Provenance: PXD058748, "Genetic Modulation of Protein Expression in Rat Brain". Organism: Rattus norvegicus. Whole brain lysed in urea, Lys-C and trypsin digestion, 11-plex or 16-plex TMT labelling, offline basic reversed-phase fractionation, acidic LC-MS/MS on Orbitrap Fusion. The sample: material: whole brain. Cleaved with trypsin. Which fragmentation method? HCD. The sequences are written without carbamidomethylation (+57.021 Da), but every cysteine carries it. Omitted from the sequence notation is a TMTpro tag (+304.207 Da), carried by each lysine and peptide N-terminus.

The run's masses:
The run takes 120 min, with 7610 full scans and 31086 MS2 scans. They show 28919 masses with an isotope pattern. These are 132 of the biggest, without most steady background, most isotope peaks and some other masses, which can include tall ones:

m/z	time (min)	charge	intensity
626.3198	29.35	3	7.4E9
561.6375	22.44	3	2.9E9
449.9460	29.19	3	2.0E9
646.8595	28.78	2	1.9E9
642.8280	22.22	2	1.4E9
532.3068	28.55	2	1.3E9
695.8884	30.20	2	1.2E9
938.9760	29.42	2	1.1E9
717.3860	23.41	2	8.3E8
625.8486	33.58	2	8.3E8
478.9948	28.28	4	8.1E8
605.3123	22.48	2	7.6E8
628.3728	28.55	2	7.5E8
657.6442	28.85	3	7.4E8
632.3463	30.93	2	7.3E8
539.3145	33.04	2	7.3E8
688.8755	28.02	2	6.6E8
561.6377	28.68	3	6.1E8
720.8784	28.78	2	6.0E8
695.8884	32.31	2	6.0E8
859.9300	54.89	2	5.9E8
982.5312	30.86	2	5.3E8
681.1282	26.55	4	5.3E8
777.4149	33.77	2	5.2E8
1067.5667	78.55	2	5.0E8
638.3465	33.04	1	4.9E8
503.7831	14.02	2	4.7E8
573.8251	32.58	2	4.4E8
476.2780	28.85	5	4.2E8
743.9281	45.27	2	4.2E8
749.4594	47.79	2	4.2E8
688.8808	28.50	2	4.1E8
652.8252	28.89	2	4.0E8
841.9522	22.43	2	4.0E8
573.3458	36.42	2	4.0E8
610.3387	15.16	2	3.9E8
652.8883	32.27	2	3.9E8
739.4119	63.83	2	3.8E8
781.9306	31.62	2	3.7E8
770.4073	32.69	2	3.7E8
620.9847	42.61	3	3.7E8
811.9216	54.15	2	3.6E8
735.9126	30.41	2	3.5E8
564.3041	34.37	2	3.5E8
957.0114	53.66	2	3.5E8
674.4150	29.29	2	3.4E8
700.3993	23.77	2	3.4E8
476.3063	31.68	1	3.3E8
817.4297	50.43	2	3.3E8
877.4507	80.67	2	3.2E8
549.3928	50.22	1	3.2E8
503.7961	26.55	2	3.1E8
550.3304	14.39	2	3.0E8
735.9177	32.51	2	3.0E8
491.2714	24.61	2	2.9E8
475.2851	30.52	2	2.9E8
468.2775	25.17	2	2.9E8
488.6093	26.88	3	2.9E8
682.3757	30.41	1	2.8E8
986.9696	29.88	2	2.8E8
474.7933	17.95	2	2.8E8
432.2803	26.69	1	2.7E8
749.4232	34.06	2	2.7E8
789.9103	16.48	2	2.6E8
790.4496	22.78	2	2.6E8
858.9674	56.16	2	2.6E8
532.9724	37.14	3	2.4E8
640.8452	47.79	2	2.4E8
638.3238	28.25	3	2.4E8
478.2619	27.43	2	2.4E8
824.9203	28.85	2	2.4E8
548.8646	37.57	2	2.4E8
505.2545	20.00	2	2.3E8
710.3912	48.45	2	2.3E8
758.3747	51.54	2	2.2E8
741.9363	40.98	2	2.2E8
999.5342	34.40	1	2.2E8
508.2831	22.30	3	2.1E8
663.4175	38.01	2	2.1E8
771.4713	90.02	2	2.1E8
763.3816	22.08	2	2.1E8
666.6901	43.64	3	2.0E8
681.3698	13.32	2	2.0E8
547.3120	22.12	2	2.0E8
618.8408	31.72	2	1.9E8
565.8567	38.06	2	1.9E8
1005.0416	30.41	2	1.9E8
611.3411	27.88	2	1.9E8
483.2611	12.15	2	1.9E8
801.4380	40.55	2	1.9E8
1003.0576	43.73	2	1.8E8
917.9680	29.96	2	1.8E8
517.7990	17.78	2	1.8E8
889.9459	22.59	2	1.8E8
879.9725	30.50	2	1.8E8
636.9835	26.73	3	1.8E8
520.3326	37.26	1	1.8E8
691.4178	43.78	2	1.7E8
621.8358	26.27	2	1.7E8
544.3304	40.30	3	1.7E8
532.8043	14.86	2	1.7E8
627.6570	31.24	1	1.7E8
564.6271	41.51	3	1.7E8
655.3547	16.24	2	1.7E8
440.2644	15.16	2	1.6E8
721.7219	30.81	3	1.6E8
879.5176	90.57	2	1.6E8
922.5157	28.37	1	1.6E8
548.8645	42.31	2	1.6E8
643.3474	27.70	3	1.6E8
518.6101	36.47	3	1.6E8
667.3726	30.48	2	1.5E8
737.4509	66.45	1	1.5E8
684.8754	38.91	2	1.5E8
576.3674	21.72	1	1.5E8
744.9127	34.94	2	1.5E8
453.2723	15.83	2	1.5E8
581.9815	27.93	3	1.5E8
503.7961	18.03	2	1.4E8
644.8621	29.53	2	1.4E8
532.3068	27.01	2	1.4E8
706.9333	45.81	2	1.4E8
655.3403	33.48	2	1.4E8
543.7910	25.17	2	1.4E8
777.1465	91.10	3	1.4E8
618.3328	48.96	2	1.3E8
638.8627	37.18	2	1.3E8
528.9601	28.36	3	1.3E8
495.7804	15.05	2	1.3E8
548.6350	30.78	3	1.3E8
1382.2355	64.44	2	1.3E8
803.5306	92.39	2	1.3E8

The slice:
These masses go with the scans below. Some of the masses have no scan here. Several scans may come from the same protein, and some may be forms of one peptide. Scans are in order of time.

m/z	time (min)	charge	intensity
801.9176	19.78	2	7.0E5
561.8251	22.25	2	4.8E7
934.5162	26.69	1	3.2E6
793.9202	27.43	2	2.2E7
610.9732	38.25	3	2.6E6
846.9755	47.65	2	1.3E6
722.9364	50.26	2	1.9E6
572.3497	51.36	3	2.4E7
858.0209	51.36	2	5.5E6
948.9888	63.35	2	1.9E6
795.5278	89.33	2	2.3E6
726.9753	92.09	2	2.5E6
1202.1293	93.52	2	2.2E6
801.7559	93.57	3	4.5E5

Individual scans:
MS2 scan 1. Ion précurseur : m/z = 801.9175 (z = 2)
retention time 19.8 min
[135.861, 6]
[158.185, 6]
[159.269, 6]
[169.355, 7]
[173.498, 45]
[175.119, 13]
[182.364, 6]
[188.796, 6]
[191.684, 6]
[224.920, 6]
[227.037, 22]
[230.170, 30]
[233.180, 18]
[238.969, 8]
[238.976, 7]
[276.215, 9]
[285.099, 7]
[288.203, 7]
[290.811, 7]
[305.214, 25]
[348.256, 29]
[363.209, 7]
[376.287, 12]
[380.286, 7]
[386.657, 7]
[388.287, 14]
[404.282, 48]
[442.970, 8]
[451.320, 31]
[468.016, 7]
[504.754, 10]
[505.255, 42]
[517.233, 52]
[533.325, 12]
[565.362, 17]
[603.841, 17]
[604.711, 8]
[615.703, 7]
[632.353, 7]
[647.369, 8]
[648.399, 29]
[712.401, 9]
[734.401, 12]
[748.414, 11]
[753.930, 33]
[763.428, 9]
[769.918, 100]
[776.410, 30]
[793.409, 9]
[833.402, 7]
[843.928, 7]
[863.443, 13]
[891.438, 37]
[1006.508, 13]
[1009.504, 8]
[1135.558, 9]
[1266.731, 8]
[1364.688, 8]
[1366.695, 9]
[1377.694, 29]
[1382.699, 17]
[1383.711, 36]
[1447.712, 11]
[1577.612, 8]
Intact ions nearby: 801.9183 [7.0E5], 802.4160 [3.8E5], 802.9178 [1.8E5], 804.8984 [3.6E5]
Labelled peaks:
451.320  y(1) +K
565.362  y(2) +N
712.401  y(3) +M(ox)
404.282  b(1) +V
533.325  b(2) +E
647.369  b(3) +N
776.410  b(4) +E
891.438  b(5) +D
648.399  y(3)-64
763.428  y(4)-64
1006.508  y(6)-64
1135.558  y(7)-64
376.287  a(1)
748.414  a(4)
863.443  a(5)
769.918  parent-64^2+
793.409  parent-17^2+
305.214  tag ion
Candidates, best first:
  VENEDM(ox)NK, 99%
Source protein: Septin-2 (Septin2, Q91Y81)

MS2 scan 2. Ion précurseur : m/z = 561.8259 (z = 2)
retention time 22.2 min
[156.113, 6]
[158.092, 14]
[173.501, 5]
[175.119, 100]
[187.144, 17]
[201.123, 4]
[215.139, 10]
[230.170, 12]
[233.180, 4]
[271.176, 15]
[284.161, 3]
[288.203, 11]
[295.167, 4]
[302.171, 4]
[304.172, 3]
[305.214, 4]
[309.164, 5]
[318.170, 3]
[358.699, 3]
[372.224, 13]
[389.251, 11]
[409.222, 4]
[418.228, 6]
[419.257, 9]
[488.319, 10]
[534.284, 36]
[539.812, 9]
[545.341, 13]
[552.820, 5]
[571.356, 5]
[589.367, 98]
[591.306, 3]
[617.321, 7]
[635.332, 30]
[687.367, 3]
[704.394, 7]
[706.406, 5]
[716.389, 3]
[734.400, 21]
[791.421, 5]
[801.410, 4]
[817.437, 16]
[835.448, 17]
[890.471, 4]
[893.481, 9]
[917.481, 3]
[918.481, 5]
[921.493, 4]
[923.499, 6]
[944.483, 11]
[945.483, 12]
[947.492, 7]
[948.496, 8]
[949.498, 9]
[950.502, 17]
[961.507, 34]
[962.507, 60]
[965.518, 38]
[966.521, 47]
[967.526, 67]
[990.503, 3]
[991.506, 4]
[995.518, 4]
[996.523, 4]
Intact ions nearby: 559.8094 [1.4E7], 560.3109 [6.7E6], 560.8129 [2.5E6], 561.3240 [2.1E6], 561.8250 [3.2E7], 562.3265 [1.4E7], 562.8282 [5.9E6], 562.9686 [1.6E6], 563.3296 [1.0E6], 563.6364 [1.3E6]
Labelled peaks:
175.119  y(1) +R
288.203  y(2) +I
389.251  y(3) +T
488.319  y(4) +V
589.367  y(5) +T
704.394  y(6) +D
419.257  b(1) +N
534.284  b(2) +D
635.332  b(3) +T
734.400  b(4) +V
835.448  b(5) +T
158.092  y(1)-17
271.176  y(2)-17
372.224  y(3)-17
571.356  y(5)-18
687.367  y(6)-17
617.321  b(3)-18
716.389  b(4)-18
817.437  b(5)-18
706.406  a(4)
552.820  parent-18^2+
187.144  TI-28 internal
201.123  TV internal
215.139  TI internal
284.161  TVT-18 internal
302.171  TVT internal
305.214  tag ion
Candidates, best first:
  NDTVTIR, 99%
Source protein: Small ribosomal subunit protein eS24 (Rps24, P62850)

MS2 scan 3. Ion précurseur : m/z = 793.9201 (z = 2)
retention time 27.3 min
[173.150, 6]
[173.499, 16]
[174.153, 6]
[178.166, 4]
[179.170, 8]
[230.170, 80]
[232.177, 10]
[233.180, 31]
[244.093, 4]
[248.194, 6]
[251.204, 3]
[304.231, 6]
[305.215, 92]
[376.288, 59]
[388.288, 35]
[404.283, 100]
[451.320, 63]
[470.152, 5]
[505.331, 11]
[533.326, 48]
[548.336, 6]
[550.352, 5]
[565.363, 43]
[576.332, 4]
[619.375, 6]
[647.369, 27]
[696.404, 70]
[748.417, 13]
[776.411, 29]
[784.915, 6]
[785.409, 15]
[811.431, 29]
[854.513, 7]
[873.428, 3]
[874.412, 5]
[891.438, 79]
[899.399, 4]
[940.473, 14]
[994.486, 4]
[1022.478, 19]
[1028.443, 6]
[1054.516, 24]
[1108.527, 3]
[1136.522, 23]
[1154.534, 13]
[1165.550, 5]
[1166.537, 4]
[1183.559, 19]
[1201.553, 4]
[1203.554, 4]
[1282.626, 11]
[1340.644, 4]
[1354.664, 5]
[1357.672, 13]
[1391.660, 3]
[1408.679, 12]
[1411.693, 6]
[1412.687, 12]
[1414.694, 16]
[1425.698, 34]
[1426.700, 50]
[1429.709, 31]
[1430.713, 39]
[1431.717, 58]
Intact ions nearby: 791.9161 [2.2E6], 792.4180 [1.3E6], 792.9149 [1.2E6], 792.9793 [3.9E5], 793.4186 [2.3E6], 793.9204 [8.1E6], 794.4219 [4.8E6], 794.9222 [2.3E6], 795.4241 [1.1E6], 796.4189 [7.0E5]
Against scan 1, this peptide measures about 15.99 Da lighter. Shared peaks include that scan's b(1), b(2), b(3), b(4), b(5), y(1) and y(2). Shifted by that mass: that scan's y(3) to 696.404.
Labelled peaks:
451.320  y(1) +K
565.363  y(2) +N
696.404  y(3) +M
811.431  y(4) +D
940.473  y(5) +E
1054.516  y(6) +N
1183.559  y(7) +E
404.283  b(1) +V
533.326  b(2) +E
647.369  b(3) +N
776.411  b(4) +E
891.438  b(5) +D
1022.478  b(6) +M
1136.522  b(7) +N
548.336  y(2)-17
1165.550  y(7)-18
1166.537  y(7)-17
873.428  b(5)-18
874.412  b(5)-17
376.288  a(1)
505.331  a(2)
619.375  a(3)
748.417  a(4)
994.486  a(6)
1108.527  a(7)
784.915  parent-18^2+
785.409  parent-17^2+
244.093  EN internal
305.215  tag ion
Candidates, best first:
  VENEDMNK, 99%
Source protein: Septin-2 (Septin2, Q91Y81)

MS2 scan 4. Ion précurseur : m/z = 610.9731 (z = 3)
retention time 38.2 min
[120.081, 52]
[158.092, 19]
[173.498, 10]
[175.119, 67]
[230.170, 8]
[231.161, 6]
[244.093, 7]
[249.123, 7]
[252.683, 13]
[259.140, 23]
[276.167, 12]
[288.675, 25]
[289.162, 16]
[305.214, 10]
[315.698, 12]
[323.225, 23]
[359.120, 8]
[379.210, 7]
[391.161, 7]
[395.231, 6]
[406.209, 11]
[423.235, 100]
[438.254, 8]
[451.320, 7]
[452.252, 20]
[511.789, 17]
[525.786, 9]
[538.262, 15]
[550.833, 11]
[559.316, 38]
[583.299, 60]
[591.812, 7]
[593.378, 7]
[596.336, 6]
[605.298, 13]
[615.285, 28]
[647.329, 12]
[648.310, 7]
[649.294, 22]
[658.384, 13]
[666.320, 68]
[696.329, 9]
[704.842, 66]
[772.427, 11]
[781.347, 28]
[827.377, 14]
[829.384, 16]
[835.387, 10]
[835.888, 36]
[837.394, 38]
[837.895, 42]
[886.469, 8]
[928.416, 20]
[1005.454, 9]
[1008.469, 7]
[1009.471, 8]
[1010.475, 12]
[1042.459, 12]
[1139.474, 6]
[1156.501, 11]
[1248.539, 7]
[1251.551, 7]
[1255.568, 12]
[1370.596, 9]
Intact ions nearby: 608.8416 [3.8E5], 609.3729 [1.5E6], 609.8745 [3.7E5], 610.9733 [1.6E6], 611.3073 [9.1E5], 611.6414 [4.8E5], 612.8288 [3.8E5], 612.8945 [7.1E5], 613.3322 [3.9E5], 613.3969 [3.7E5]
Labelled peaks:
175.119  y(1) +R
276.167  y(2) +T
423.235  y(3) +F
538.262  y(4) +D
666.320  y(5) +Q
781.347  y(6) +D
928.416  y(7) +F
1042.459  y(8) +N
1156.501  y(9) +N
1255.568  y(10) +V
1370.596  y(11) +D
231.161  b(1)^2+ +R
288.675  b(2)^2+ +D
395.231  b(4)^2+ +VN
452.252  b(5)^2+ +N
525.786  b(6)^2+ +F
583.299  b(7)^2+ +D
647.329  b(8)^2+ +Q
704.842  b(9)^2+ +D
158.092  y(1)-17
259.140  y(2)-17
406.209  y(3)-17
648.310  y(5)-18
649.294  y(5)-17
1139.474  y(9)-17
559.316  b(2)-17
658.384  b(3)-17
772.427  b(4)-17
886.469  b(5)-17
696.329  b(9)-17^2+
605.298  parent-17^3+
244.093  DQ internal
249.123  FT internal
359.120  DQD internal
391.161  FDQ internal
120.081  immonium F
305.214  tag ion
Candidates, best first:
  RDVNNFDQDFTR, 99%
Source protein: Protein kinase C epsilon type (Prkce, P09216)

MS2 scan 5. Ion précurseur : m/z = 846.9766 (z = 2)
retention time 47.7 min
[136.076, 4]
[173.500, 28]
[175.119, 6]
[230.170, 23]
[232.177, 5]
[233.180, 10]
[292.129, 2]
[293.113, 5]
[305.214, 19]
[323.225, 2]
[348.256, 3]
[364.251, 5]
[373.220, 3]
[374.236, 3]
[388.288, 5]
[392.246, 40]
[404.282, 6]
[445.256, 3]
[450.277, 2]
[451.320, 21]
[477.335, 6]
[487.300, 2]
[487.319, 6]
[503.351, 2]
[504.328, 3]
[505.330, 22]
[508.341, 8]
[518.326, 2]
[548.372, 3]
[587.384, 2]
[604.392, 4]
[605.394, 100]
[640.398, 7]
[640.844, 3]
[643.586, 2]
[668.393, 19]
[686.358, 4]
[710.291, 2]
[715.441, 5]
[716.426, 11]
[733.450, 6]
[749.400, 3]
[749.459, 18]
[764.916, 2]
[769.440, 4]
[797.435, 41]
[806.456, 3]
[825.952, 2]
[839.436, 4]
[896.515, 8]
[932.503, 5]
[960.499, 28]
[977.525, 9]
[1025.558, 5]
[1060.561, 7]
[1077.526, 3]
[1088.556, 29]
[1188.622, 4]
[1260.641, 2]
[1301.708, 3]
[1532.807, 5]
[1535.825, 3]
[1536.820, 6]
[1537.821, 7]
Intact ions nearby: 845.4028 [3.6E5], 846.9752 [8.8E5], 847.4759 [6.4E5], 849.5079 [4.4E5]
Labelled peaks:
451.320  y(1) +K
508.341  y(2) +G
605.394  y(3) +P
733.450  y(4) +Q
896.515  y(5) +Y
1025.558  y(6) +E
1188.622  y(7) +Y
1301.708  y(8) +I
392.246  b(1) +S
505.330  b(2) +I
668.393  b(3) +Y
797.435  b(4) +E
960.499  b(5) +Y
1088.556  b(6) +Q
587.384  y(3)-18
715.441  y(4)-18
716.426  y(4)-17
487.319  b(2)-18
364.251  a(1)
477.335  a(2)
640.398  a(3)
769.440  a(4)
932.503  a(5)
1060.561  a(6)
292.129  YQ internal
293.113  YE internal
136.076  immonium Y
305.214  tag ion
Candidates, best first:
  SIYEYQPGK, 99%
Source protein: RCG57450 (rCG_57450, A6JH59)

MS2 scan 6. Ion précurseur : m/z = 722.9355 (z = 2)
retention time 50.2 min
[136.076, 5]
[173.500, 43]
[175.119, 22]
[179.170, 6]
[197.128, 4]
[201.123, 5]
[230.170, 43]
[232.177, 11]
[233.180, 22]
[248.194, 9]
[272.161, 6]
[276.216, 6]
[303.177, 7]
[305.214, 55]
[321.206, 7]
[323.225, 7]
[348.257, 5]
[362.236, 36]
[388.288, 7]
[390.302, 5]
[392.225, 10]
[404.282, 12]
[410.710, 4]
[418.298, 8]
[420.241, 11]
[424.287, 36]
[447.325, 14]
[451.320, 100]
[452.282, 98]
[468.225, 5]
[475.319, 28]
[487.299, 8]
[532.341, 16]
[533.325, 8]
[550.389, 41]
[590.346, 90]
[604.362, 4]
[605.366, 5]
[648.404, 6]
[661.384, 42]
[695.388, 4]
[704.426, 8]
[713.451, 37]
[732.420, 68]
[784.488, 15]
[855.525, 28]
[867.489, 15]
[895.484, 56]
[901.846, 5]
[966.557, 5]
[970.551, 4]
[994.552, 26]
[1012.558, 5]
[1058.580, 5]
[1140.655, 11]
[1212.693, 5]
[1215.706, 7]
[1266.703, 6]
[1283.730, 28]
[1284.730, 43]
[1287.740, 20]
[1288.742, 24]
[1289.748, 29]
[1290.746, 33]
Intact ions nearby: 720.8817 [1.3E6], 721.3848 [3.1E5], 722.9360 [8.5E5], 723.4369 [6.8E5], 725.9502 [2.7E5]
Labelled peaks:
451.320  y(1) +K
550.389  y(2) +V
713.451  y(3) +Y
784.488  y(4) +A
855.525  y(5) +A
970.551  y(6) +D
362.236  b(1) +G
475.319  b(2) +L
590.346  b(3) +D
661.384  b(4) +A
732.420  b(5) +A
895.484  b(6) +Y
994.552  b(7) +V
447.325  a(2)
704.426  a(5)
867.489  a(6)
966.557  a(7)
136.076  immonium Y
305.214  tag ion
Candidates, best first:
  GLDAAYVK, 99%
Source protein: CD99 antigen-like protein 2 (Cd99l2, Q8R1R5)

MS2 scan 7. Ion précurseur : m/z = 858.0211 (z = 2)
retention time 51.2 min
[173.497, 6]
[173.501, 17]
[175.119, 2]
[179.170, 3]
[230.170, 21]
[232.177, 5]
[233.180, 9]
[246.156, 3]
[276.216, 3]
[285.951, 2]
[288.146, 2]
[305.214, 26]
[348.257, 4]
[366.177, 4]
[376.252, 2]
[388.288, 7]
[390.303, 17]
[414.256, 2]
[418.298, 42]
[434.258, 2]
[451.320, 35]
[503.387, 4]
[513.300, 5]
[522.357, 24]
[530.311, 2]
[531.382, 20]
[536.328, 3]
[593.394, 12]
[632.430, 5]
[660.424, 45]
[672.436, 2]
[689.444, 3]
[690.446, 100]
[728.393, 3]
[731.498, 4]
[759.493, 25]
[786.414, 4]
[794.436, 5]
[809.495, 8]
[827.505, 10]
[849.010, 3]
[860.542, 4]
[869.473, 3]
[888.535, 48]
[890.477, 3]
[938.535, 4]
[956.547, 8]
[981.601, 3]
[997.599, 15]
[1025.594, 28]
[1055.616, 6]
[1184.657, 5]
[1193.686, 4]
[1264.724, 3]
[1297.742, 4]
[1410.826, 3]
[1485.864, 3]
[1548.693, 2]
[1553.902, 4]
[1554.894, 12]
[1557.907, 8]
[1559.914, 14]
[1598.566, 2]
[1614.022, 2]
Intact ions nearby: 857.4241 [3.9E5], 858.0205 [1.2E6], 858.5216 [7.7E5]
Labelled peaks:
451.320  y(1) +K
522.357  y(2) +A
593.394  y(3) +A
690.446  y(4) +P
827.505  y(5) +H
414.256  y(5)^2+
956.547  y(6) +E
1055.616  y(7) +V
1184.657  y(8) +E
1297.742  y(9) +L
418.298  b(1) +L
531.382  b(2) +L
660.424  b(3) +E
759.493  b(4) +V
888.535  b(5) +E
1025.594  b(6) +H
513.300  b(6)^2+
1193.686  b(8) +PA
1264.724  b(9) +A
672.436  y(4)-18
938.535  y(6)-18
390.303  a(1)
503.387  a(2)
632.430  a(3)
731.498  a(4)
860.542  a(5)
997.599  a(6)
849.010  parent-18^2+
366.177  VEH internal
305.214  tag ion
Candidates, best first:
  LLEVEHPAAK, 99%
Source protein: T-complex protein 1 subunit alpha (Tcp1, P28480)

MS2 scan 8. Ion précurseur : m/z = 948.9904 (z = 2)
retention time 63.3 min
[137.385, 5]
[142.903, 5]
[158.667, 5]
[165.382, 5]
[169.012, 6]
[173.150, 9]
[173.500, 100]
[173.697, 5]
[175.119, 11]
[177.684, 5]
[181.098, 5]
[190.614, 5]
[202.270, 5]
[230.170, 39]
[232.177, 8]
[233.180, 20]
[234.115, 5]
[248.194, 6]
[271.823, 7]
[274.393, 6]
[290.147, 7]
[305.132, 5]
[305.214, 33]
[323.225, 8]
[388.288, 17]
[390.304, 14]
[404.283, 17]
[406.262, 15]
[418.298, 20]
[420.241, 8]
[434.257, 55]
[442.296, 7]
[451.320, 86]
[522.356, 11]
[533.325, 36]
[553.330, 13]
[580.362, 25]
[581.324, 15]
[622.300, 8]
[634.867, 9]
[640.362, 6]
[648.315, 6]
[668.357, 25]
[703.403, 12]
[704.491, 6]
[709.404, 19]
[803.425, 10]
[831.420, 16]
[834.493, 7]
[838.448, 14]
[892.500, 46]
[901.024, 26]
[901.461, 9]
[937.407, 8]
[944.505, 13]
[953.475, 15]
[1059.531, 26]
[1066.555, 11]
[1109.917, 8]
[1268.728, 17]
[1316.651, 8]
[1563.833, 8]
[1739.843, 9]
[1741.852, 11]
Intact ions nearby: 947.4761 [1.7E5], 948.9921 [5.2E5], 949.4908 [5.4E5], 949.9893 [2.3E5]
Labelled peaks:
451.320  y(1) +K
580.362  y(2) +E
709.404  y(3) +E
838.448  y(4) +E
953.475  y(5) +D
1066.555  y(6) +L
1316.651  y(8) +SY
434.257  b(1) +E
581.324  b(2) +F
668.357  b(3) +S
831.420  b(4) +Y
944.505  b(5) +L
1059.531  b(6) +D
406.262  a(1)
553.330  a(2)
640.362  a(3)
803.425  a(4)
305.214  tag ion
Candidates, best first:
  EFSYLDEEEK, 99%
Source protein: DnaJ homolog subfamily C member 2 (Dnajc2, Q7TQ20)

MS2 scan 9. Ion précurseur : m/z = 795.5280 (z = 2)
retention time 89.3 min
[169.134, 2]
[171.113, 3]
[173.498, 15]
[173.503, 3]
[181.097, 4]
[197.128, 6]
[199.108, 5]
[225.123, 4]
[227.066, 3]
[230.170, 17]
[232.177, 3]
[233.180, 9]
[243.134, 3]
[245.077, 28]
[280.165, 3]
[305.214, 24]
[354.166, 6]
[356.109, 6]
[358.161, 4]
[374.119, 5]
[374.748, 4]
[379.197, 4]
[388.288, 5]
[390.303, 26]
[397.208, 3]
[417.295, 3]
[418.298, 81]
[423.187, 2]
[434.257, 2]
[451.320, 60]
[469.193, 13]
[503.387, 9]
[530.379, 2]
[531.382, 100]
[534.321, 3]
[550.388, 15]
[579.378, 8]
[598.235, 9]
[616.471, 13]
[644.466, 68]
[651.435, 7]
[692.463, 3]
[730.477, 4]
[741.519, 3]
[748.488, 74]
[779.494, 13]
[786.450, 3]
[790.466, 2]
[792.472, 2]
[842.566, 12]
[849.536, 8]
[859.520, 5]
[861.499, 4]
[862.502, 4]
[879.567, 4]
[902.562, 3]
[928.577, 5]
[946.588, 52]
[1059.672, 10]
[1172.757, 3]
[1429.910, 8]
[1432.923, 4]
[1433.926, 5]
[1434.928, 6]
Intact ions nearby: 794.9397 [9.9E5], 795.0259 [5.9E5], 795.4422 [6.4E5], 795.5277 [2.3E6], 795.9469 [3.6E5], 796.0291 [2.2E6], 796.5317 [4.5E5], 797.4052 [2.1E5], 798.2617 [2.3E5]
Labelled peaks:
451.320  y(1) +K
550.388  y(2) +V
651.435  y(3) +T
748.488  y(4) +P
374.748  y(4)^2+
849.536  y(5) +T
946.588  y(6) +P
1059.672  y(7) +L
1172.757  y(8) +L
418.298  b(1) +L
531.382  b(2) +L
644.466  b(3) +L
741.519  b(4) +P
842.566  b(5) +T
730.477  y(4)-18
928.577  y(6)-18
390.303  a(1)
503.387  a(2)
616.471  a(3)
171.113  PT-28 internal
181.097  PT-18 internal
199.108  PT internal
397.208  PTPT internal
305.214  tag ion
Candidates, best first:
  LLLPTPTVK, 99%
Source protein: Cell division cycle and apoptosis regulator protein 1 (Ccar1, D4A2P1)

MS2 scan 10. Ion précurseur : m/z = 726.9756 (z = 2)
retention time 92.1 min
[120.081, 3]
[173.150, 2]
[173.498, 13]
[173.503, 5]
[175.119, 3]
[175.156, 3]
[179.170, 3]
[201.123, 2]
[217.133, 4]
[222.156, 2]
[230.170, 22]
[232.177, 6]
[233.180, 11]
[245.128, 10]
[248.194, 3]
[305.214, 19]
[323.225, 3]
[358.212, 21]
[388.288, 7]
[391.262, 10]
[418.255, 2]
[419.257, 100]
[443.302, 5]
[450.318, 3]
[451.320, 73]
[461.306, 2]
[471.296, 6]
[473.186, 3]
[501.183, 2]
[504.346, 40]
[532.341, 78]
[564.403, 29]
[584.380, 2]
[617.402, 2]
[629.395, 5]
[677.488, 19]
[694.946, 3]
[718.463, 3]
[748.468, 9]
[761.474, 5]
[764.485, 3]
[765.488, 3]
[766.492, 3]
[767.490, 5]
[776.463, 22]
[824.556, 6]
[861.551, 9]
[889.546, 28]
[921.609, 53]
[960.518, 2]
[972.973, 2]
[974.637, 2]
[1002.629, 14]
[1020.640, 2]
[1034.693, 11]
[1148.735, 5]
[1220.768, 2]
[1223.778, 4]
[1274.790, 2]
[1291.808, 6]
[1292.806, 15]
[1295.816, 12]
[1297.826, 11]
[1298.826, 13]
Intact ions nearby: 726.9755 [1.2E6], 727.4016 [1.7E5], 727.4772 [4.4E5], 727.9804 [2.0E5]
Labelled peaks:
451.320  y(1) +K
564.403  y(2) +I
677.488  y(3) +L
824.556  y(4) +F
921.609  y(5) +P
461.306  y(5)^2+
1034.693  y(6) +L
419.257  b(1) +N
532.341  b(2) +L
629.395  b(3) +P
776.463  b(4) +F
889.546  b(5) +L
1002.629  b(6) +I
391.262  a(1)
504.346  a(2)
748.468  a(4)
861.551  a(5)
974.637  a(6)
718.463  parent-17^2+
217.133  PF-28 internal
245.128  PF internal
358.212  LPF internal
471.296  LPFL internal
120.081  immonium F
305.214  tag ion
Candidates, best first:
  NLPFLIK, 25%
  NIPFLLK, 25%
  NLPFLLK, 25%
  NLPFILK, 25%
Source protein: Protein PAT1 homolog 1 (Patl1, B5DF93) (or a close relative)

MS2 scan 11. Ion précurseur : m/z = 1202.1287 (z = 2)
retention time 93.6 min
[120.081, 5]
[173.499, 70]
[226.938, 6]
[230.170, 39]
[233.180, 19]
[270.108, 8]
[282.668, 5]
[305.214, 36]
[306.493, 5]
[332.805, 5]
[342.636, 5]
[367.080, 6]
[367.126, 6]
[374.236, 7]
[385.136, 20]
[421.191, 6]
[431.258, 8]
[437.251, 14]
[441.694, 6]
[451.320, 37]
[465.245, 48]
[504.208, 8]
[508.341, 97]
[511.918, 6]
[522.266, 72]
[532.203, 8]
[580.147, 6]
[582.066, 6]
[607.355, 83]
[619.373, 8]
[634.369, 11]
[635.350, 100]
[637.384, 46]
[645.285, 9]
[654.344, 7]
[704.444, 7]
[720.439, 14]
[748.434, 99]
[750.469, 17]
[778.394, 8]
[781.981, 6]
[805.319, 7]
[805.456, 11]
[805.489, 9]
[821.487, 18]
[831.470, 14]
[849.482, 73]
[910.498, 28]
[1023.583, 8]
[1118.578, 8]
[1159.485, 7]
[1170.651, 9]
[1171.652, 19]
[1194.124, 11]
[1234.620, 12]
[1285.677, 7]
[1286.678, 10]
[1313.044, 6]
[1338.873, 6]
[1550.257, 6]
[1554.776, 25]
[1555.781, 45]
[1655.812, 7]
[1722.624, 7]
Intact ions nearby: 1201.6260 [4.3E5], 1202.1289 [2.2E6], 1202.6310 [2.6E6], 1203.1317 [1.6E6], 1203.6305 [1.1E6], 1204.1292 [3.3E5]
Labelled peaks:
451.320  y(1) +K
508.341  y(2) +G
637.384  y(3) +E
750.469  y(4) +L
910.498  y(5) +C
1023.583  y(6) +L
1170.651  y(7) +F
1285.677  y(8) +D
1554.776  y(11) +PGD
1655.812  y(12) +T
465.245  b(1) +C
522.266  b(2) +G
635.350  b(3) +I
748.434  b(4) +L
849.482  b(5) +T
1118.578  b(8) +PGD
619.373  y(3)-18
831.470  b(5)-18
437.251  a(1)
607.355  a(3)
720.439  a(4)
821.487  a(5)
270.108  PGD internal
385.136  PGDD internal
421.191  FLC internal
532.203  PGDDF internal
645.285  PGDDFL internal
120.081  immonium F
305.214  tag ion
1286.678  y(8) isotope
1555.781  y(11) isotope
Candidates, best first:
  CGILTPGDDFLCLEGK, 99%
Source protein: Plasma membrane calcium-transporting ATPase 4 (Atp2b4, Q64542)

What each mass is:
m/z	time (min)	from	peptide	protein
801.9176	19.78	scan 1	VENEDM(ox)NK	Septin2
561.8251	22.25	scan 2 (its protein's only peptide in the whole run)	NDTVTIR	Rps24 (rests on one peptide)
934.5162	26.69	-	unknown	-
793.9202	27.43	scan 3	VENEDMNK	Septin2
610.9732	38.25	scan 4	RDVNNFDQDFTR	Prkce
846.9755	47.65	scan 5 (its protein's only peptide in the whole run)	SIYEYQPGK	RCG57450 (A6JH59) (rests on one peptide)
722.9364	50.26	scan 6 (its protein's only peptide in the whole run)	GLDAAYVK	Cd99l2 (rests on one peptide)
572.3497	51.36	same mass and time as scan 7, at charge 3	LLEVEHPAAK	Tcp1
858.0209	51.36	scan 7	LLEVEHPAAK	Tcp1
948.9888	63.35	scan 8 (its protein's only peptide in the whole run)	EFSYLDEEEK	Dnajc2 (rests on one peptide)
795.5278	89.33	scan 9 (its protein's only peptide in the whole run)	LLLPTPTVK	Ccar1 (rests on one peptide)
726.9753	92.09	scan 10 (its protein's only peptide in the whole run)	NLPFLIK (I or L uncertain)	Patl1 (or a close relative) (rests on one peptide)
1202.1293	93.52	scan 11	CGILTPGDDFLCLEGK	Atp2b4
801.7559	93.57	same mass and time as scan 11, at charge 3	CGILTPGDDFLCLEGK	Atp2b4